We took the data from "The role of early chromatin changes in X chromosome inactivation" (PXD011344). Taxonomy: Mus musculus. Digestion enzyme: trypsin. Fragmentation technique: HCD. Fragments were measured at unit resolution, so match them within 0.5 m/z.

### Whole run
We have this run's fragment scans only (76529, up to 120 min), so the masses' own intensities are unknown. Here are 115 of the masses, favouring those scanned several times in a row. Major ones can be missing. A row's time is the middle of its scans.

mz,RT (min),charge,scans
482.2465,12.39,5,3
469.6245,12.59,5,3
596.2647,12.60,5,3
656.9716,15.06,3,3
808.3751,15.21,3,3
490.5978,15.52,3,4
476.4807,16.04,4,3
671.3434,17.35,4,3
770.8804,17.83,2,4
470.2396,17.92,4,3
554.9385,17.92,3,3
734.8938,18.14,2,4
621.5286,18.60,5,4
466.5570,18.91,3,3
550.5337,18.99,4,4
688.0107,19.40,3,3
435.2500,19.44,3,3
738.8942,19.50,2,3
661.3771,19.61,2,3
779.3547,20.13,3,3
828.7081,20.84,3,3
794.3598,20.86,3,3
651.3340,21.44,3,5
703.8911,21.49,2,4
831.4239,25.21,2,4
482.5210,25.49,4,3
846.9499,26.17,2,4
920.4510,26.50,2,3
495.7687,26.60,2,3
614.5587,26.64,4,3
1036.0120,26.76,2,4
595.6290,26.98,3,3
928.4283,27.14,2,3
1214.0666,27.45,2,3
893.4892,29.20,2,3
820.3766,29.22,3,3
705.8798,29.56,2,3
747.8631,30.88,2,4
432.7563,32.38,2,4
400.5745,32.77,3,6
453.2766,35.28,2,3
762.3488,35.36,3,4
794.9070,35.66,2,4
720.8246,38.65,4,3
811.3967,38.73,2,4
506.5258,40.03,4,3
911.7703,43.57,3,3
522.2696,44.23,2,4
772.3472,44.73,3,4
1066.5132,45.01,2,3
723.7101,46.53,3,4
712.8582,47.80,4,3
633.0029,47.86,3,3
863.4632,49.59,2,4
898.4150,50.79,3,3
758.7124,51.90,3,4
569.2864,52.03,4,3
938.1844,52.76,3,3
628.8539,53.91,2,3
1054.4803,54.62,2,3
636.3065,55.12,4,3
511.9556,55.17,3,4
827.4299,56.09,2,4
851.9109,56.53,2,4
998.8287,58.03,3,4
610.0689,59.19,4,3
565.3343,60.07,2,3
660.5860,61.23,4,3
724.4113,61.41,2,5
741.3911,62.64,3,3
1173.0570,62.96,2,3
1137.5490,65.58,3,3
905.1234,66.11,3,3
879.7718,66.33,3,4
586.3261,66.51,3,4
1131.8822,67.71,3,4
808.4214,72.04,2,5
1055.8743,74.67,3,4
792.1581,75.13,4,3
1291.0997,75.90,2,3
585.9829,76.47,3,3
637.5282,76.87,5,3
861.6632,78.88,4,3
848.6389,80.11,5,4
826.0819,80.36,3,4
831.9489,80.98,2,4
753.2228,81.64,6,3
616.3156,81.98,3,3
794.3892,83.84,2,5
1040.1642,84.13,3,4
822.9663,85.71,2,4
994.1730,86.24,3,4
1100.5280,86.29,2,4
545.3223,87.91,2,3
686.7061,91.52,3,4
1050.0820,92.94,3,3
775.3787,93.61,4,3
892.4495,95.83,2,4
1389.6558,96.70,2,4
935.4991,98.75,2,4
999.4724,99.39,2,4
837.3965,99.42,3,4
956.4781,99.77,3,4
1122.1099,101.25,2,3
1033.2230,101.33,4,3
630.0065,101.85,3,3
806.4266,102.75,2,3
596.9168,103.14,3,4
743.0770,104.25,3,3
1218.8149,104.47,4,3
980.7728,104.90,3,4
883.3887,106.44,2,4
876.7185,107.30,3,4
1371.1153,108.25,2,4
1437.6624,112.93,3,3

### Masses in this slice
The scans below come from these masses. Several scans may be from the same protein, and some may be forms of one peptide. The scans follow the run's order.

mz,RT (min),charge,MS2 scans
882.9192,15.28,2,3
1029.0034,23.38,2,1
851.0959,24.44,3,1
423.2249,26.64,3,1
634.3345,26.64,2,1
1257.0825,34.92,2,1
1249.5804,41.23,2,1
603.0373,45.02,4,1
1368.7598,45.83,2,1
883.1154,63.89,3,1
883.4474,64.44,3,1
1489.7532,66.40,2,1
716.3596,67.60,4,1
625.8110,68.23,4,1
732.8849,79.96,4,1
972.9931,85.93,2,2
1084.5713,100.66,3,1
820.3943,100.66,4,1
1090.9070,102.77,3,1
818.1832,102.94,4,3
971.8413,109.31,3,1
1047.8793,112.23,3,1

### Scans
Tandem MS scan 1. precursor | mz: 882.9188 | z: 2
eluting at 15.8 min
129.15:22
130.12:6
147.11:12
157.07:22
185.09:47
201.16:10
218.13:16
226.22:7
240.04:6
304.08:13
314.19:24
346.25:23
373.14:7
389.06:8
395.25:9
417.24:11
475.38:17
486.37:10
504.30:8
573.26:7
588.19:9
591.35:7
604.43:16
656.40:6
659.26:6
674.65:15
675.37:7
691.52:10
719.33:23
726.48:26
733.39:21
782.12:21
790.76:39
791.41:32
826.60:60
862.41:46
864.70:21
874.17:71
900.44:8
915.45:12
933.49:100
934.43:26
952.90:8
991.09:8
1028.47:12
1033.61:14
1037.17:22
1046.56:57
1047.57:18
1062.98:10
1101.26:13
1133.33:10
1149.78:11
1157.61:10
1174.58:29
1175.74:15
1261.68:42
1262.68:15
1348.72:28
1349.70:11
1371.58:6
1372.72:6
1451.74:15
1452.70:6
Proposed peptide: IAECSSQLAEEEEKAK
Estimated confidence: 99%
Protein: Myosin-10 (Myh10, Q61879)
Fragment ions:
y1-H2O 129.15
y1 147.11
a2 157.07
b2 185.09
y2-NH3 201.16
y2 218.13
b3 314.19
y3 346.25
a4 389.06
b4 417.24
y4 475.38
b5-H2O 486.37
b5 504.30
b6-H2O 573.26
b6 591.35
y5 604.43
b7 719.33
y13 2+ 726.48
y6 733.39
y14 2+ 790.76
y15 2+ 826.60
y7 862.41
precursor-H2O 2+ 874.17
y8-H2O 915.45
y8 933.49
y8 M+1 934.43
y9-H2O 1028.47
y9 1046.56
y9 M+1 1047.57
y10-NH3 1157.61
y10 1174.58
y10 M+1 1175.74
y11 1261.68
y11 M+1 1262.68
y12 1348.72
y12 M+1 1349.70
y13 1451.74
y13 M+1 1452.70

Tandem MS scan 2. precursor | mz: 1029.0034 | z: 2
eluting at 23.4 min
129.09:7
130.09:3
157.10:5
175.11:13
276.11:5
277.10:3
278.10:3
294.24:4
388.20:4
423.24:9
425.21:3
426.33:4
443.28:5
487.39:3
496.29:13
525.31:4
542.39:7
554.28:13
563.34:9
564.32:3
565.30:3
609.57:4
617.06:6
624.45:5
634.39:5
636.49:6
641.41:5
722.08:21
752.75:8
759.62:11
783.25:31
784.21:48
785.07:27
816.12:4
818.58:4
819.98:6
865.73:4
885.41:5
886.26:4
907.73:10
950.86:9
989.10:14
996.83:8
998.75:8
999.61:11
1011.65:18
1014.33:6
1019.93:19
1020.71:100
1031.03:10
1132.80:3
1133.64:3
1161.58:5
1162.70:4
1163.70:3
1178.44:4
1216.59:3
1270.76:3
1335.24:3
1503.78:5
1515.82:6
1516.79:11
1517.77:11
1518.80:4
Proposed peptide: RHEMPPHIYAISESAYR
Estimated confidence: 99%
Protein: Myosin-10 (Myh10, Q61879)
Fragment ions:
a1 129.09
y1-H2O 157.10
y1 175.11
b2-H2O 276.11
b2 294.24
b3 423.24
y4 496.29
b4 554.28
b5-NH3 634.39
y13 2+ 752.75
b7 885.41
y16 2+ 950.86
precursor-H2O 2+ 1019.93
a9 1133.64
b9 1161.58
b9 M+1 1162.70
y13 1503.78

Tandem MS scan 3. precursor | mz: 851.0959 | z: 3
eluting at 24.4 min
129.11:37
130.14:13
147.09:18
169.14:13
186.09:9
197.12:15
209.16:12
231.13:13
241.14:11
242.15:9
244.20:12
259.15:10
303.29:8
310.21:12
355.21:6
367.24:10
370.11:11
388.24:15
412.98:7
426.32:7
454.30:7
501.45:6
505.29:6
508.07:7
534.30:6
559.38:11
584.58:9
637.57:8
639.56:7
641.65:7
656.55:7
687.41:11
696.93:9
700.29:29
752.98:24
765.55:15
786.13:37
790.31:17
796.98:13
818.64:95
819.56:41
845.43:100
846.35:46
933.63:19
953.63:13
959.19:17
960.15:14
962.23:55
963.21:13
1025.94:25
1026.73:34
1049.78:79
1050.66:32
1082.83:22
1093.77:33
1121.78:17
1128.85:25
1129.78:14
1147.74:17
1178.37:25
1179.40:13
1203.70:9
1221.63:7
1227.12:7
Proposed peptide: EEELQGALARGDDETLHKNNALK
Estimated confidence: 99%
Protein: Myosin-10 (Myh10, Q61879)
Fragment ions:
y1-H2O 129.11
y1 147.09
a2 231.13
b2-H2O 241.14
b2 259.15
b3-H2O 370.11
b3 388.24
y7 2+ 412.98
b4 501.45
y5 559.38
y10 2+ 584.58
y6 687.41
precursor-H2O 3+ 845.43
y17 2+ 933.63
y18 2+ 962.23
y19 2+ 1025.94
y20 2+ 1082.83

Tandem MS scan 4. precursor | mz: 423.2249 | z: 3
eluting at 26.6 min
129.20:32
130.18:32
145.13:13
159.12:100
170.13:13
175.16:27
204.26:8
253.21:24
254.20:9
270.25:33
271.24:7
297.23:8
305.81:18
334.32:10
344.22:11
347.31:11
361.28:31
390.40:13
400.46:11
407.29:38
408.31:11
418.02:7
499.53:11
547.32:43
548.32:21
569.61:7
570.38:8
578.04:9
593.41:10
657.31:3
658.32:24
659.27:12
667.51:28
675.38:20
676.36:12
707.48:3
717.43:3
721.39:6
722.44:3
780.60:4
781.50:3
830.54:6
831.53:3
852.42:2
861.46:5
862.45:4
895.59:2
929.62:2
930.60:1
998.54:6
Proposed peptide: LRHWQWWR
Estimated confidence: 99%
Protein: Myosin-10 (Myh10, Q61879)
Fragment ions:
imm(W) 159.12
y1 175.16
b3 2+ 204.26
b2-NH3 253.21
b2 270.25
b4 2+ 297.23
y2-NH3 344.22
y2 361.28
b3 407.29
b3 M+1 408.31
y3 547.32
y3 M+1 548.32
y7 2+ 578.04
b4 593.41
y4-NH3 658.32
y4-NH3 M+1 659.27
y4 675.38
b5 721.39
b5 M+1 722.44
y5 861.46
y5 M+1 862.45
y6 998.54

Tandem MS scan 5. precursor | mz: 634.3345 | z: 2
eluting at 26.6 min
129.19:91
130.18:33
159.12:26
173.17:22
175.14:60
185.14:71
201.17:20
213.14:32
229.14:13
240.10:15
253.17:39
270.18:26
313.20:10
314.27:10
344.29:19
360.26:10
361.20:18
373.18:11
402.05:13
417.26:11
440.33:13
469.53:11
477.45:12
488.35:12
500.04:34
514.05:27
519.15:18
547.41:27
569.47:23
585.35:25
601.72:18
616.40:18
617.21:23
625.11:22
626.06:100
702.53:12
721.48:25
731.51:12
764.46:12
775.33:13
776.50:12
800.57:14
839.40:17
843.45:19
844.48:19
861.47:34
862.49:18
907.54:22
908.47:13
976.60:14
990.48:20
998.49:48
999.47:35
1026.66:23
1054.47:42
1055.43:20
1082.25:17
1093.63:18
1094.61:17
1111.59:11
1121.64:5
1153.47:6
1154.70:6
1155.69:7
The same neutral mass as scan 4, in a different charge state and at about the same time. The peaks in common include that scan's b2, b5, y1, y2, y3, y5 and y6.
Proposed peptide: LRHWQWWR
Estimated confidence: 99%
Protein: Myosin-10 (Myh10, Q61879)
Fragment ions:
imm(W) 159.12
y1 175.14
b2-NH3 253.17
b2 270.18
y2 361.20
y6 2+ 500.04
y3 547.41
b5 721.48
y5 861.47
y5 M+1 862.49
b6 907.54
b6 M+1 908.47
y6 998.49
y6 M+1 999.47
b7 1093.63
y7 1154.70

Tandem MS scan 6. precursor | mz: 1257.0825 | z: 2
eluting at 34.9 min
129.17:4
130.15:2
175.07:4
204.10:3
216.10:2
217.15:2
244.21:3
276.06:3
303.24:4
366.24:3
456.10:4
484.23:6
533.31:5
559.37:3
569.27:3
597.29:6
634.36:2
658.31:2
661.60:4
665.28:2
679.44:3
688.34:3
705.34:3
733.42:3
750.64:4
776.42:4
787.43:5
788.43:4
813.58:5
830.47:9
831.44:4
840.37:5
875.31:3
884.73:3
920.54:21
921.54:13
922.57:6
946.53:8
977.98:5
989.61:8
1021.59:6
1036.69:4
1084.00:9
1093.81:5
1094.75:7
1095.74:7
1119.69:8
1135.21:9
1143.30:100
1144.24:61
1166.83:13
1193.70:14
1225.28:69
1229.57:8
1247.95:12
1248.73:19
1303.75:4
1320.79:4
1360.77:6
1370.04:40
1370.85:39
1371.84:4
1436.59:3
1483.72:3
Proposed peptide: M[Oxidation]QAHIQDLEEQLDEEEGARQK
Estimated confidence: 90%
Protein: Myosin-10 (Myh10, Q61879)
Fragment ions:
y1-H2O 129.17
b2 276.06
a4 456.10
y5 559.37
a5 569.27
b5 597.29
y6 688.34
b7 840.37
y8 946.53
y18 2+ 1084.00
y19 2+ 1119.69
b10-H2O 1193.70
precursor-H2O 2+ 1247.95

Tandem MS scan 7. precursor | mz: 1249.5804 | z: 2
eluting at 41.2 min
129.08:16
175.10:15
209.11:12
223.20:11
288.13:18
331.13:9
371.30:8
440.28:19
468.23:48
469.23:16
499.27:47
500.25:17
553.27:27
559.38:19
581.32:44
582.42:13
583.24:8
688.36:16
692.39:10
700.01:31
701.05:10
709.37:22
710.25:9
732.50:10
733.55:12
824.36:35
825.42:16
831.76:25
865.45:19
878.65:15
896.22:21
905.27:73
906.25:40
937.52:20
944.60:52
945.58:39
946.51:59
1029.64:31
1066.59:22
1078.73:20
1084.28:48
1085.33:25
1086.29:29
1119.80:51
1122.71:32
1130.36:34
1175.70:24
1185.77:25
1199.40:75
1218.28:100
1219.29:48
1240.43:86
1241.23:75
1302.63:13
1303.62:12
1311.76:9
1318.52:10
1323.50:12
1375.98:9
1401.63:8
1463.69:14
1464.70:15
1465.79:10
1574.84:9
Proposed peptide: MQAHIQDLEEQLDEEEGARQK picked at isotope +1
Estimated confidence: 70%
Could also be: MQAHIQDLEEQ[Deamidated]LDEEEGARQK (10%); something unlisted (20%)
Protein: Myosin-10 (Myh10, Q61879)
Fragment ions (top candidate):
y1-H2O 129.08
b3 331.13
a4 440.28
b4 468.23
b4 M+1 469.23
a5 553.27
y5 559.38
b5 581.32
b5 M+1 582.42
y6 688.36
b6-NH3 692.39
b6 709.37
b6 M+1 710.25
b7 824.36
b7 M+1 825.42
b8 937.52
y8 946.51
b9 1066.59
y18 2+ 1084.28
y19 2+ 1119.80
precursor-H2O 2+ 1240.43
y11 1302.63
y11 M+1 1303.62
b11 1323.50

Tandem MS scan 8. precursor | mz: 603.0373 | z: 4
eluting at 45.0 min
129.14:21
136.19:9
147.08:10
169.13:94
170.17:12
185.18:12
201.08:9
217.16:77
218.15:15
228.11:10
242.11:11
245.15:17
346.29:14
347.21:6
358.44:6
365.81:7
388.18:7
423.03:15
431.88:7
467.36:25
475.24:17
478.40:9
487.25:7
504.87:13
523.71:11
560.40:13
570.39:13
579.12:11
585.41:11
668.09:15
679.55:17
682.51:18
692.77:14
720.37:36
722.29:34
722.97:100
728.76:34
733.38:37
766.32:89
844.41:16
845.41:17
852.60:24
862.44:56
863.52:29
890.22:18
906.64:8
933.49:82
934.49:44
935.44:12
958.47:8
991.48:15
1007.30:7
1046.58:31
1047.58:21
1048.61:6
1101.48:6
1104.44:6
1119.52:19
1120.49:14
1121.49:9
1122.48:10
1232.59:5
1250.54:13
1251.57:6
Relative to scan 1, the neutral mass is about 644.30 Da heavier. Shared peaks include scan 1's y1, y2, y3, y4, y6, y7, y8 and y9. Shifted by that mass: that scan's b3 to 958.47 (b8 here).
Proposed peptide: LMEDRIAECSSQLAEEEEKAK
Estimated confidence: 99%
Protein: Myosin-10 (Myh10, Q61879)
Fragment ions:
y1-H2O 129.14
y1 147.08
y2-NH3 201.08
a2 217.16
y2 218.15
b2 245.15
y3 346.29
y7 2+ 431.88
y8 2+ 467.36
y4 475.24
y9 2+ 523.71
y18 3+ 679.55
b12 2+ 682.51
y19 3+ 722.29
y6 733.38
y20 3+ 766.32
y7-H2O 844.41
y7-NH3 845.41
y7 862.44
y7 M+1 863.52
y8 933.49
y8 M+1 934.49
b8 958.47
y9 1046.58
y9 M+1 1047.58

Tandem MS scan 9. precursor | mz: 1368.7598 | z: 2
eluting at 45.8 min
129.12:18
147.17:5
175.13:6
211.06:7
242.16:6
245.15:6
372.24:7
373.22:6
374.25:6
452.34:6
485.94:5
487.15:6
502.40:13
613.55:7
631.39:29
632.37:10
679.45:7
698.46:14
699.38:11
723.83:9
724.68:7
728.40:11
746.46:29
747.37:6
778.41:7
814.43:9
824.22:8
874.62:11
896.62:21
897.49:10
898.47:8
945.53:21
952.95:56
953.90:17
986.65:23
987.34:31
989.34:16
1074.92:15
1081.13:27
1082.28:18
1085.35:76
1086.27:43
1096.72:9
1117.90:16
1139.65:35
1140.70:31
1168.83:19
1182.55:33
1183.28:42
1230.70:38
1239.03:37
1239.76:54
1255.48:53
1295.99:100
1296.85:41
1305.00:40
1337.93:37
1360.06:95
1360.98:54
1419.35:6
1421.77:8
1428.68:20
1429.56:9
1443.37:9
Proposed peptide: VKPLLQVTRQEEELQAKDEELLK
Estimated confidence: 99%
Protein: Myosin-10 (Myh10, Q61879)
Fragment ions:
y1-H2O 129.12
y1 147.17
b2-NH3 211.06
y2-H2O 242.16
y4 502.40
y5-H2O 613.55
y5 631.39
y5 M+1 632.37
b6 679.45
y6-H2O 728.40
y6 746.46
y6 M+1 747.37
y7 874.62
b15 2+ 896.62
y8 945.53
b20 2+ 1182.55
y21 2+ 1255.48
b22 2+ 1295.99
precursor-H2O 2+ 1360.06
b12 1421.77

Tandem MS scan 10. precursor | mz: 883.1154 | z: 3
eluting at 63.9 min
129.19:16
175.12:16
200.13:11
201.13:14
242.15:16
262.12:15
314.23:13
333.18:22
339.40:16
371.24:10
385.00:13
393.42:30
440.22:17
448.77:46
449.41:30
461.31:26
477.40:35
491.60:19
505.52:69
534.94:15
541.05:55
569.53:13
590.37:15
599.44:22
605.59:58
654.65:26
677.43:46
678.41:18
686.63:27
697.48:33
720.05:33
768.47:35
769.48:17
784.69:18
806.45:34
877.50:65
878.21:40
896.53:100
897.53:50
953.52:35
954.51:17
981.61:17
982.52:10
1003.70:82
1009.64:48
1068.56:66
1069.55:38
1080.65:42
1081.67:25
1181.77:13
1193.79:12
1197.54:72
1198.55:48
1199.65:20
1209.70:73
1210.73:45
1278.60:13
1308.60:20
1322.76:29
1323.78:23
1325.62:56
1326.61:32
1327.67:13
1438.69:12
Proposed peptide: VARELQAQIAELQEDFESEKASR
Estimated confidence: 99%
Protein: Myosin-10 (Myh10, Q61879)
Fragment ions:
y1 175.12
y2 262.12
y3 333.18
y6 2+ 339.40
b7 2+ 385.00
b8 2+ 448.77
y4 461.31
y8 2+ 477.40
b9 2+ 505.52
y9 2+ 534.94
b10 2+ 541.05
b5 569.53
y5 590.37
y10 2+ 599.44
b11 2+ 605.59
y6 677.43
y6 M+1 678.41
b6 697.48
y12 2+ 720.05
b7 768.47
b7 M+1 769.48
y13 2+ 784.69
y7 806.45
precursor-H2O 3+ 877.50
b8 896.53
b8 M+1 897.53
y8 953.52
y8 M+1 954.51
a9 981.61
b9 1009.64
y9 1068.56
y9 M+1 1069.55
b10 1080.65
b10 M+1 1081.67
b21 2+ 1193.79
y10 1197.54
y10 M+1 1198.55
b11 1209.70
b11 M+1 1210.73
y11-NH3 1308.60
b12 1322.76
b12 M+1 1323.78
y11 1325.62
y11 M+1 1326.61
y12 1438.69

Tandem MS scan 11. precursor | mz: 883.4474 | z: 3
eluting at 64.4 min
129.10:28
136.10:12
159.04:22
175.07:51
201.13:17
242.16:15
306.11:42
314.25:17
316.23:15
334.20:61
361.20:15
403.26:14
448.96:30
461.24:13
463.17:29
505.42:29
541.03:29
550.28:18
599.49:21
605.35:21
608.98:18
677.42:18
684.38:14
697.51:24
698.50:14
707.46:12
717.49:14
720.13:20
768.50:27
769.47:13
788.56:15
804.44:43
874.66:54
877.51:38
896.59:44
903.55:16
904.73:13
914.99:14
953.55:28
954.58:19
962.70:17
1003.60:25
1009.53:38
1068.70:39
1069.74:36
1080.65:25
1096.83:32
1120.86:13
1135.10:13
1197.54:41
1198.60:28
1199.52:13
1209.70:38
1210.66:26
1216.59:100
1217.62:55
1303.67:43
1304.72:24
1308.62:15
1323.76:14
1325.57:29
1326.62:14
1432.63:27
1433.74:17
Proposed peptide: VARELQAQIAELQEDFESEKASR picked at isotope +1
Estimated confidence: 85%
Could also be: something unlisted (15%)
Protein: Myosin-10 (Myh10, Q61879)
Fragment ions:
y1 175.07
y3-NH3 316.23
b8 2+ 448.96
y4 461.24
b9 2+ 505.42
b10 2+ 541.03
y10 2+ 599.49
b11 2+ 605.35
y6 677.42
b6 697.51
b6 M+1 698.50
y12 2+ 720.13
b7 768.50
b7 M+1 769.47
precursor-H2O 3+ 877.51
b8 896.59
y8 953.55
y8 M+1 954.58
b9 1009.53
y9 1068.70
b10 1080.65
y19 2+ 1096.83
y10 1197.54
y10 M+1 1198.60
b11 1209.70
b11 M+1 1210.66
y11-NH3 1308.62
y11 1325.57
y11 M+1 1326.62

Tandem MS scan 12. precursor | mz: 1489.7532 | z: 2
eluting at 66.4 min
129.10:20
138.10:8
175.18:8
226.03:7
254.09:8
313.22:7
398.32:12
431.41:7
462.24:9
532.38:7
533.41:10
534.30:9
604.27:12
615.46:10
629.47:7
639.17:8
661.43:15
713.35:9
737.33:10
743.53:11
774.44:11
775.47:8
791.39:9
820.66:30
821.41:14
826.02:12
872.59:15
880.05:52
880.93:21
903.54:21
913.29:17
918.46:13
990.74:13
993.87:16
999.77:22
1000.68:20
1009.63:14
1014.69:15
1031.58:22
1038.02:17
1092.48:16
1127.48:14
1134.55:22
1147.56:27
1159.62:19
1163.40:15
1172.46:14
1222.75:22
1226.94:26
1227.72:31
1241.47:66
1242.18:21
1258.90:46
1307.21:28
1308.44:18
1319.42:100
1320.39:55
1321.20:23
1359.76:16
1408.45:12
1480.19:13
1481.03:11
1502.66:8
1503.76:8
Proposed peptide: FAKDAAGLESQLQDTQELLQEETRQK picked at isotope +2
Estimated confidence: 95%
Protein: Myosin-10 (Myh10, Q61879)
Fragment ions:
y1-H2O 129.10
y3 431.41
b4 462.24
y4 532.38
b5 533.41
b6 604.27
y5 or b7 661.43
b8 774.44
b9 903.54
y7 918.46
b10 990.74
y8 1031.58
y21 2+ 1222.75
b13 1359.76
y12 1502.66
y12 M+1 1503.76

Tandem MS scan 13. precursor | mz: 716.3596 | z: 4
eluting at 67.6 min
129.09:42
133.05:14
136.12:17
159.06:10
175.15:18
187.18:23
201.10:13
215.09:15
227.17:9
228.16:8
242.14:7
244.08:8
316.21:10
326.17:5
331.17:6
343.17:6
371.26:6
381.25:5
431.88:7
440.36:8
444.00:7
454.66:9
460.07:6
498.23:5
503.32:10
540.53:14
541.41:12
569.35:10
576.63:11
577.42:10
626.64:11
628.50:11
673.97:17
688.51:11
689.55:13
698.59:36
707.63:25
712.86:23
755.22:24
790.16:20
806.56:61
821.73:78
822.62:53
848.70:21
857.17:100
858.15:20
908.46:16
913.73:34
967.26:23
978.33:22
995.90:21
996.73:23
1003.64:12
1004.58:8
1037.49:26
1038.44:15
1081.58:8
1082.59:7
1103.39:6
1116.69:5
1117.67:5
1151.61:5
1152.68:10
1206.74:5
Proposed peptide: FSKVEDMAELTCLNEASVLHNLKDR
Estimated confidence: 90%
Protein: Myosin-10 (Myh10, Q61879)
Fragment ions:
y1 175.15
b8 2+ 454.66
b11 2+ 626.64
y12 2+ 698.59
y13 2+ 755.22
y14 2+ 806.56
y15 2+ 857.17
b8 908.46
y16 2+ 913.73
y17 2+ 978.33
b9 1037.49
b9 M+1 1038.44
y9 1081.58
y10 1152.68

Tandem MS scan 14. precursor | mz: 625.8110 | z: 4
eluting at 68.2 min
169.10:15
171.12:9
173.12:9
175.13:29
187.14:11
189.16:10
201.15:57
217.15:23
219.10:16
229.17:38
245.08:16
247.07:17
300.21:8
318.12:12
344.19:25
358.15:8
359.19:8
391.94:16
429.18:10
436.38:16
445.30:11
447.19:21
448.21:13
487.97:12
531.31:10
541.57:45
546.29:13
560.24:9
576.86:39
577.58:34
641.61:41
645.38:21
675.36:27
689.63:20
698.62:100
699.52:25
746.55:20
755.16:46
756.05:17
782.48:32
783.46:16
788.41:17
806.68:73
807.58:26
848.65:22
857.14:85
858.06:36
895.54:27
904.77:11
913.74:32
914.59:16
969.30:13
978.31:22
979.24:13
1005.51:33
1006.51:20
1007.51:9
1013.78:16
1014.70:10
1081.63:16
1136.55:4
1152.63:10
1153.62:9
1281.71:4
Against scan 13, the neutral mass is about 362.19 Da lighter. The peaks in common include that scan's y9, y10, y12 2+, y13 2+, y14 2+, y15 2+, y16 2+ and y17 2+. Shifted by that mass: that scan's b8 to 546.29 (b5 here).
Proposed peptide: VEDMAELTCLNEASVLHNLKDR
Estimated confidence: 99%
Protein: Myosin-10 (Myh10, Q61879)
Fragment ions:
y1 175.13
a2 201.15
b2 229.17
b3 344.19
y6 2+ 391.94
a4 447.19
y4 531.31
y9 2+ 541.57
b5 546.29
y10 2+ 576.86
y11 2+ 641.61
y5 645.38
y12 2+ 698.62
y13 2+ 755.16
y6 782.48
y6 M+1 783.46
b7 788.41
y14 2+ 806.68
y15 2+ 857.14
y7 895.54
y16 2+ 913.74
y17 2+ 978.31
y18 2+ 1013.78
y9 1081.63
y20 2+ 1136.55
y10 1152.63
y10 M+1 1153.62
y11 1281.71

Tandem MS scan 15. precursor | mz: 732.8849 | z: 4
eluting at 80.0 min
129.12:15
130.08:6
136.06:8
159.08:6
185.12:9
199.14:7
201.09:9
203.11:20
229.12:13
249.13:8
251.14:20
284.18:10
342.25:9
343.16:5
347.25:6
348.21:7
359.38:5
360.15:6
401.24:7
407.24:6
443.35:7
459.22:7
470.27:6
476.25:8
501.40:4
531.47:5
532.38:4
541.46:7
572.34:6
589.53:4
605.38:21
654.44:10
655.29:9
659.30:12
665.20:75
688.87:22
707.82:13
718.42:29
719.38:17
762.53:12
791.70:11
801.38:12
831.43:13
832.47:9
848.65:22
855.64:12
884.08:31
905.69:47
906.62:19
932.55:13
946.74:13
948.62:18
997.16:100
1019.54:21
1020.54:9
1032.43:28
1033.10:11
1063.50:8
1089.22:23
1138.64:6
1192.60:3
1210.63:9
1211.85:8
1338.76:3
Proposed peptide: VELAEKANKLQNELDNVSTLLEEAEK picked at isotope +1
Estimated confidence: 80%
Could also be: something unlisted (20%)
Protein: Myosin-10 (Myh10, Q61879), if the peptide is right
Fragment ions:
y1-H2O 129.12
a2 201.09
b2 229.12
b3 342.25
y3 347.25
y4-NH3 459.22
y4 476.25
y5 605.38
y6 718.42
y6 M+1 719.38
y7 831.43
y7 M+1 832.47
b15 2+ 848.65
b16 2+ 905.69
y8 932.55
y9 1019.54
y9 M+1 1020.54
b12 1338.76

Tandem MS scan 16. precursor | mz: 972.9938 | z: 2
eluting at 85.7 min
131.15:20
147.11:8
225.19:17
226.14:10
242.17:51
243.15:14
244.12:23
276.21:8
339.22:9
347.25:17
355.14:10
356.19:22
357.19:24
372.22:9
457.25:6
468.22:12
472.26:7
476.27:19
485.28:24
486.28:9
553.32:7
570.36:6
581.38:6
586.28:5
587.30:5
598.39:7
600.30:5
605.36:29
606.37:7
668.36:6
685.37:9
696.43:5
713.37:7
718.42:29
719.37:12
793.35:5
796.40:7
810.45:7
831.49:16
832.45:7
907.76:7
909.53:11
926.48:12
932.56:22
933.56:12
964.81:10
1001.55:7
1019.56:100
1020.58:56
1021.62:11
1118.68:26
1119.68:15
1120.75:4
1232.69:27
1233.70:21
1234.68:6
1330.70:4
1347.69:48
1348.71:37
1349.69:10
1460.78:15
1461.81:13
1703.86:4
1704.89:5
Proposed peptide: LQNELDNVSTLLEEAEK
Estimated confidence: 99%
Protein: Myosin-10 (Myh10, Q61879)
Fragment ions:
y1 147.11
b2-NH3 225.19
b2 242.17
y2 276.21
b3-NH3 339.22
y3 347.25
b3 356.19
a4 457.25
b4-NH3 468.22
y4 476.27
b4 485.28
b4 M+1 486.28
a5 570.36
b5-NH3 581.38
y5-H2O 587.30
b5 598.39
y5 605.36
y5 M+1 606.37
a6 685.37
b6-NH3 696.43
b6 713.37
y6 718.42
y6 M+1 719.37
b7-NH3 810.45
y7 831.49
y7 M+1 832.45
b8-NH3 909.53
b8 926.48
y8 932.56
y8 M+1 933.56
precursor-NH3 2+ 964.81
y9-H2O 1001.55
y9 1019.56
y9 M+1 1020.58
y10 1118.68
y10 M+1 1119.68
y11 1232.69
y11 M+1 1233.70
y12-NH3 1330.70
y12 1347.69
y12 M+1 1348.71
y13 1460.78
y13 M+1 1461.81
y15 1703.86
y15 M+1 1704.89

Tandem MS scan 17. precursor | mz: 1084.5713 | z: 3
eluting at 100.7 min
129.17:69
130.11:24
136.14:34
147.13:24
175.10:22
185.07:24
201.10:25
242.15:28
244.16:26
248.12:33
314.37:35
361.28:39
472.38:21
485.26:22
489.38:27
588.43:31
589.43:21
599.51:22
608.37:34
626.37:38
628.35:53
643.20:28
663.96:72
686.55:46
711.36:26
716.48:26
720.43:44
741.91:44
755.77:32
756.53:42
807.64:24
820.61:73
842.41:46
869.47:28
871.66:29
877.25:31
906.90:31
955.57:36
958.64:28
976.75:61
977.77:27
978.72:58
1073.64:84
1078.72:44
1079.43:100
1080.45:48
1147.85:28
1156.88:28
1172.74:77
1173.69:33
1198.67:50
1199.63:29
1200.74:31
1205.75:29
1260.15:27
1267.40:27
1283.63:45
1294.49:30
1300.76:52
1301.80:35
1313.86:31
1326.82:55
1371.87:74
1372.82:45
Proposed peptide: KLD[Dehydrated]GETTDLQDQIAELQAQVDELKVQLTK
Estimated confidence: 35%
Could also be: KLDGE[Dehydrated]TTDLQDQIAELQAQVDELKVQLTK (25%); KLDGET[Dehydrated]TDLQDQIAELQAQVDELKVQLTK (20%); something unlisted (20%)
Positional isomers that this scan does not fully resolve.
Protein: Myosin-10 (Myh10, Q61879)
Fragment ions (top candidate):
y1-H2O 129.17
y1 147.13
b2 242.15
y2 248.12
y3 361.28
y4-NH3 472.38
y4 489.38
y5 588.43
b6-H2O 608.37
b6 626.37
b12 2+ 663.96
y12 2+ 686.55
y6 716.48
b13 2+ 720.43
b14 2+ 755.77
b15 2+ 820.61
b8 842.41
y15 2+ 871.66
b16 2+ 877.25
y16 2+ 906.90
b9 955.57
y8 958.64
b18 2+ 976.75
y9 1073.64
precursor-H2O 3+ 1078.72
b21 2+ 1147.85
y10 1172.74
y10 M+1 1173.69
b11 1198.67
b11 M+1 1199.63
y21 2+ 1205.75
y11 1300.76
y11 M+1 1301.80
y23 2+ 1313.86
y12 1371.87
y12 M+1 1372.82

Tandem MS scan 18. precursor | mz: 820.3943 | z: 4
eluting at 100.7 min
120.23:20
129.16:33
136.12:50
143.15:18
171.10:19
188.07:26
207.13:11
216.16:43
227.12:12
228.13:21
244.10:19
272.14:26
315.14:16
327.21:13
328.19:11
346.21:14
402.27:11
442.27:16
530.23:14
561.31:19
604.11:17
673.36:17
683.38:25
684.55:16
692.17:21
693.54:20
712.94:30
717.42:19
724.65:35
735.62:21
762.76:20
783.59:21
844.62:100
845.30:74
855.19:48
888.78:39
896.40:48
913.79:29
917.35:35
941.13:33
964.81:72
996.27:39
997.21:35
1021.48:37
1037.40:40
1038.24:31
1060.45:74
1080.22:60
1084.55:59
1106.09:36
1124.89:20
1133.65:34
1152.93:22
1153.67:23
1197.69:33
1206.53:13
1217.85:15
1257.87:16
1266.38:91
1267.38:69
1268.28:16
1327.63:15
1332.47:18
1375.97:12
Proposed peptide: NTDQASMPENTVAQKLCHLLGMNVMEFTR
Estimated confidence: 90%
Protein: Myosin-10 (Myh10, Q61879)
Fragment ions:
imm(F) 120.23
a2 188.07
b2 216.16
b4-NH3 442.27
b5 530.23
y5 683.38
y12 2+ 724.65
b14-H2O 2+ 735.62
y22 3+ 844.62
b8 845.30
y7 896.40
y24 3+ 917.35
y25 3+ 941.13
y17 2+ 996.27
y9 1084.55
y20 2+ 1152.93
y10 1197.69
y21 2+ 1217.85
y22 2+ 1266.38

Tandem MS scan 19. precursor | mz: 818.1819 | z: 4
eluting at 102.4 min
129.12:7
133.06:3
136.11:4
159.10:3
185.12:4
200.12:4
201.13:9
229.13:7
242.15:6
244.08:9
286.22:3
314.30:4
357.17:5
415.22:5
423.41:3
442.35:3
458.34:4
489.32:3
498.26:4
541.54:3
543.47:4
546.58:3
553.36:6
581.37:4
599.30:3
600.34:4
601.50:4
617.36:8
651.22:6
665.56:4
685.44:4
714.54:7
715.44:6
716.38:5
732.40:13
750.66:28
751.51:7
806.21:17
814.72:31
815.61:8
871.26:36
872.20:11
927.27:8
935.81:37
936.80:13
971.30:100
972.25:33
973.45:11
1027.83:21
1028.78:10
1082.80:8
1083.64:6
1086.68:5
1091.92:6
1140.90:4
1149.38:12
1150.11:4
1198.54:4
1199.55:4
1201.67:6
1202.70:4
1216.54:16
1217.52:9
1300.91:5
Proposed peptide: LDGETTDLQDQIAELQAQVDELKVQLTKK
Estimated confidence: 99%
Protein: Myosin-10 (Myh10, Q61879)
Fragment ions:
y1-H2O 129.12
a2 201.13
b2 229.13
b3 286.22
b4 415.22
y4 489.32
b5-H2O 498.26
b7 732.40
y13 2+ 750.66
y14-NH3 2+ 806.21
y14 2+ 814.72
y15 2+ 871.26
y16-NH3 2+ 927.27
y16 2+ 935.81
y17 2+ 971.30
y18 2+ 1027.83
y19-H2O 2+ 1082.80
y9 1086.68
y20 2+ 1149.38
b11-H2O 1198.54
b11-NH3 1199.55
y10 1201.67
y10 M+1 1202.70
b11 1216.54
b11 M+1 1217.52
y11 1300.91

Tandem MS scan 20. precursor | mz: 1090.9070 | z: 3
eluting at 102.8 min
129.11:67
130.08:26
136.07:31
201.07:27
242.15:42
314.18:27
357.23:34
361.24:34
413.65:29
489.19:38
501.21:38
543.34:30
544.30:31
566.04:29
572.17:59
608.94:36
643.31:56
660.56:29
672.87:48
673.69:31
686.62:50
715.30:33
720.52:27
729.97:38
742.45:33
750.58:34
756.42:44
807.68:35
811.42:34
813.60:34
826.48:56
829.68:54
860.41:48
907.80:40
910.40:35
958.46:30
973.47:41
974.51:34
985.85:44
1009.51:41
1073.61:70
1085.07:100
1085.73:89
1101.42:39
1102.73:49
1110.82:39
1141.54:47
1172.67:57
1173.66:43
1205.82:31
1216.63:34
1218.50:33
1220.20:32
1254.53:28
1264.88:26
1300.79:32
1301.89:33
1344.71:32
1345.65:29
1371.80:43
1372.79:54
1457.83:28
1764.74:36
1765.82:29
Proposed peptide: KLDGETTDLQDQIAELQAQVDELKVQLTK picked at isotope +1
Estimated confidence: 70%
Could also be: KLDGETTDLQDQIAELQ[Deamidated]AQVDELKVQLTK (10%); something unlisted (20%)
Protein: Myosin-10 (Myh10, Q61879)
Fragment ions (top candidate):
y1-H2O 129.11
b2 242.15
b3 357.23
y3 361.24
y4 489.19
b5 543.34
b11 2+ 608.94
b12 2+ 672.87
y12 2+ 686.62
b13-H2O 2+ 720.52
y13 2+ 750.58
y7 or b15 2+ 829.68
b8 860.41
y8 958.46
b9 973.47
b18 2+ 985.85
y9 1073.61
y19 2+ 1085.07
b10 1101.42
y10 1172.67
y10 M+1 1173.66
y21 2+ 1205.82
b11 1216.63
y22-H2O 2+ or y22-NH3 2+ 1254.53
y11 1300.79
y11 M+1 1301.89
b12 1344.71
b12 M+1 1345.65
y12 1371.80

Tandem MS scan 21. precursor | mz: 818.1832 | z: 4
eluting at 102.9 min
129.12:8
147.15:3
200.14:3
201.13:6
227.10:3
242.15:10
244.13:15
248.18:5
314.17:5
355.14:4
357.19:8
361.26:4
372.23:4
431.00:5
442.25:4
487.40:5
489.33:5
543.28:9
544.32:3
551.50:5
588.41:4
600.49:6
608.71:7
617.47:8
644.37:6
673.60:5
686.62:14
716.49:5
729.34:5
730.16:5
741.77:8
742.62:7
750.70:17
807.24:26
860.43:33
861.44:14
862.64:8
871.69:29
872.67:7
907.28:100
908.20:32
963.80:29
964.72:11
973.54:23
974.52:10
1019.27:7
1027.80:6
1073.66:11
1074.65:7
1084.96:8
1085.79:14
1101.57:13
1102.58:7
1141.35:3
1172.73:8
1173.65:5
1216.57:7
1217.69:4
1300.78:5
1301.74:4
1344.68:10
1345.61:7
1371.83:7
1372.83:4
Proposed peptide: KLDGETTDLQDQIAELQAQVDELKVQLTK
Estimated confidence: 99%
Protein: Myosin-10 (Myh10, Q61879)
Fragment ions:
y1-H2O 129.12
y1 147.15
b2 242.15
y2 248.18
b3 357.19
y3 361.26
b9 2+ 487.40
y4 489.33
b5 543.28
b5 M+1 544.32
b10 2+ 551.50
y5 588.41
b6 644.37
y12 2+ 686.62
y6 716.49
b13 2+ 729.34
y13 2+ 750.70
y14 2+ 807.24
b8 860.43
b8 M+1 861.44
y15 2+ 871.69
y16 2+ 907.28
y17 2+ 963.80
b9 973.54
b9 M+1 974.52
y18 2+ 1027.80
y9 1073.66
y9 M+1 1074.65
y19 2+ 1084.96
b10 1101.57
b10 M+1 1102.58
y10 1172.73
y10 M+1 1173.65
b11 1216.57
b11 M+1 1217.69
y11 1300.78
y11 M+1 1301.74
b12 1344.68
b12 M+1 1345.61
y12 1371.83
y12 M+1 1372.83

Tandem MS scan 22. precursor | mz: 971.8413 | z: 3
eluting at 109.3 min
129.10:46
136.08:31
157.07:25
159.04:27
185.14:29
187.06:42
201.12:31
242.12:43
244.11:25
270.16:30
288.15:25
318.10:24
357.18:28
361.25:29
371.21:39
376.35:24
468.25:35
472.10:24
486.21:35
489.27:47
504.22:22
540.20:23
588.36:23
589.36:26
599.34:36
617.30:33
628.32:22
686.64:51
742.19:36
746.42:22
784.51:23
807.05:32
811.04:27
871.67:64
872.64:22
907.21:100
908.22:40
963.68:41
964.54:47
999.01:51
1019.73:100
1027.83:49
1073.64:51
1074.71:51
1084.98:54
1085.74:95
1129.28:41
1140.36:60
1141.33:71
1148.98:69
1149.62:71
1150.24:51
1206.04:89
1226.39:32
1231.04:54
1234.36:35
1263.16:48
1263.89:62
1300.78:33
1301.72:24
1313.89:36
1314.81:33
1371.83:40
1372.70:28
Relative to scan 21, the neutral mass is about 356.20 Da lighter. Recurring here: scan 21's y11, y12, y12 2+, y14 2+, y16 2+, y17 2+, y18 2+ and y19 2+. Shifted by that mass: that scan's b5 to 187.06 (b2 here), b6 to 288.15 (b3 here), b8 to 504.22 (b5 here), b9 to 617.30 (b6 here).
Proposed peptide: GETTDLQDQIAELQAQVDELKVQLTK
Estimated confidence: 99%
Protein: Myosin-10 (Myh10, Q61879)
Fragment ions:
y1-H2O 129.10
a2 159.04
b2 187.06
b3-H2O 270.16
b3 288.15
y3 361.25
y4 489.27
b5 504.22
y5 588.36
a6 589.36
b6 617.30
y12 2+ 686.64
y14 2+ 807.05
y15 2+ or b16 2+ 871.67
y16 2+ 907.21
y17 2+ 963.68
y18 2+ 1027.83
y9 1073.64
y19 2+ 1084.98
y20 2+ 1148.98
y21 2+ 1206.04
y22 2+ 1263.16
y11 1300.78
y23 2+ 1313.89
y12 1371.83
y12 M+1 1372.70

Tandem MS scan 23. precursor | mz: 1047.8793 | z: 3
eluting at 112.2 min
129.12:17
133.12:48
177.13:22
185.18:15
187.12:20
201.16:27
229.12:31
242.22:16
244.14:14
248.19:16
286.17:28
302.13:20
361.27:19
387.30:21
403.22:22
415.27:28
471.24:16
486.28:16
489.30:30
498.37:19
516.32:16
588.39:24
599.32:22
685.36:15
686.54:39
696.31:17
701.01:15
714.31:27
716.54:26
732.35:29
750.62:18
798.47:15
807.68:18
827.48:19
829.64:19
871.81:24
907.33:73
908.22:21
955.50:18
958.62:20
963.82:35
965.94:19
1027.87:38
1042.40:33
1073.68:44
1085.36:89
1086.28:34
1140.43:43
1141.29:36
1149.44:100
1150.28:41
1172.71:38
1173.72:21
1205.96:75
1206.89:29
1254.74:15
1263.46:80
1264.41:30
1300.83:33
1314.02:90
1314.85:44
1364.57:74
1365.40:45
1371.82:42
Compared with scan 19, this peptide measures about 128.08 Da lighter. The peaks in common include that scan's b2, b3 and b7. Shifted by that mass, divided by the ion's charge: that scan's y4 to 361.27 (y3 here), y9 to 958.62 (y8 here), y10 to 1073.68 (y9 here), y11 to 1172.71 (y10 here), y13 2+ to 686.54 (y12 2+ here).
Proposed peptide: LDGETTDLQDQIAELQAQVDELKVQLTK
Estimated confidence: 99%
Protein: Myosin-10 (Myh10, Q61879)
Fragment ions:
y1-H2O 129.12
a2 201.16
b2 229.12
y2 248.19
b3 286.17
y3 361.27
b4 or y7 2+ 415.27
y4 489.30
b5 516.32
y5 588.39
b6-H2O 599.32
y12 2+ 686.54
b13 2+ 701.01
b7-H2O 714.31
y6 716.54
b7 732.35
y13 2+ 750.62
b8-H2O 827.48
y7 829.64
y15 2+ 871.81
y16 2+ 907.33
b9-H2O 955.50
y8 958.62
y17 2+ 963.82
y18 2+ 1027.87
y9 1073.68
y19 2+ 1085.36
y20 2+ 1149.44
y10 1172.71
y10 M+1 1173.72
y21 2+ 1205.96
y22 2+ 1263.46
y11 1300.83
y23 2+ 1314.02
y24 2+ 1364.57
y12 1371.82

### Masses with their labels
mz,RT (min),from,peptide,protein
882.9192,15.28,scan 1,IAECSSQLAEEEEKAK,Myh10
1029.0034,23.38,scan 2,RHEMPPHIYAISESAYR,Myh10
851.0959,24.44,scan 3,EEELQGALARGDDETLHKNNALK,Myh10
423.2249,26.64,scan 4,LRHWQWWR,Myh10
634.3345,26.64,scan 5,LRHWQWWR,Myh10
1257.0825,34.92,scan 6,M[Oxidation]QAHIQDLEEQLDEEEGARQK,Myh10
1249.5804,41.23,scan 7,MQAHIQDLEEQLDEEEGARQK picked at isotope +1 (modification uncertain),Myh10
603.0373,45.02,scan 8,LMEDRIAECSSQLAEEEEKAK,Myh10
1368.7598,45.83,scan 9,VKPLLQVTRQEEELQAKDEELLK,Myh10
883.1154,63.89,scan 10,VARELQAQIAELQEDFESEKASR,Myh10
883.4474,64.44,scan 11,VARELQAQIAELQEDFESEKASR picked at isotope +1,Myh10
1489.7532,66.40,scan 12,FAKDAAGLESQLQDTQELLQEETRQK picked at isotope +2,Myh10
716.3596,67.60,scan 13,FSKVEDMAELTCLNEASVLHNLKDR,Myh10
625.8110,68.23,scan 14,VEDMAELTCLNEASVLHNLKDR,Myh10
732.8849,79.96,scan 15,VELAEKANKLQNELDNVSTLLEEAEK picked at isotope +1 (uncertain),"Myh10, if the peptide is right"
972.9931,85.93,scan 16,LQNELDNVSTLLEEAEK,Myh10
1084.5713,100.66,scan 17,KLD[Dehydrated]GETTDLQDQIAELQAQVDELKVQLTK (site uncertain),Myh10
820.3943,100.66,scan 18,NTDQASMPENTVAQKLCHLLGMNVMEFTR,Myh10
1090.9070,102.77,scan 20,KLDGETTDLQDQIAELQAQVDELKVQLTK picked at isotope +1 (modification uncertain),Myh10
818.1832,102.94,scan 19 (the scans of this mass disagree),LDGETTDLQDQIAELQAQVDELKVQLTKK,Myh10
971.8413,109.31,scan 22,GETTDLQDQIAELQAQVDELKVQLTK,Myh10
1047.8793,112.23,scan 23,LDGETTDLQDQIAELQAQVDELKVQLTK,Myh10

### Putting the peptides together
- Scans 1, 2, 3, 4, 5, 6, 7, 8, 9, 10, 11, 12, 13, 14, 16, 17, 18, 19, 20, 21, 22 and 23: 17 peptides of Myosin-10 (Myh10, Q61879). These scans cover residues 84-108, 147-163, 366-394, 829-836, 841-863, 948-968, 1003-1023, 1059-1134, 1285-1301 and 1306-1331 of its 1976 residues. Scan 15 may belong here too.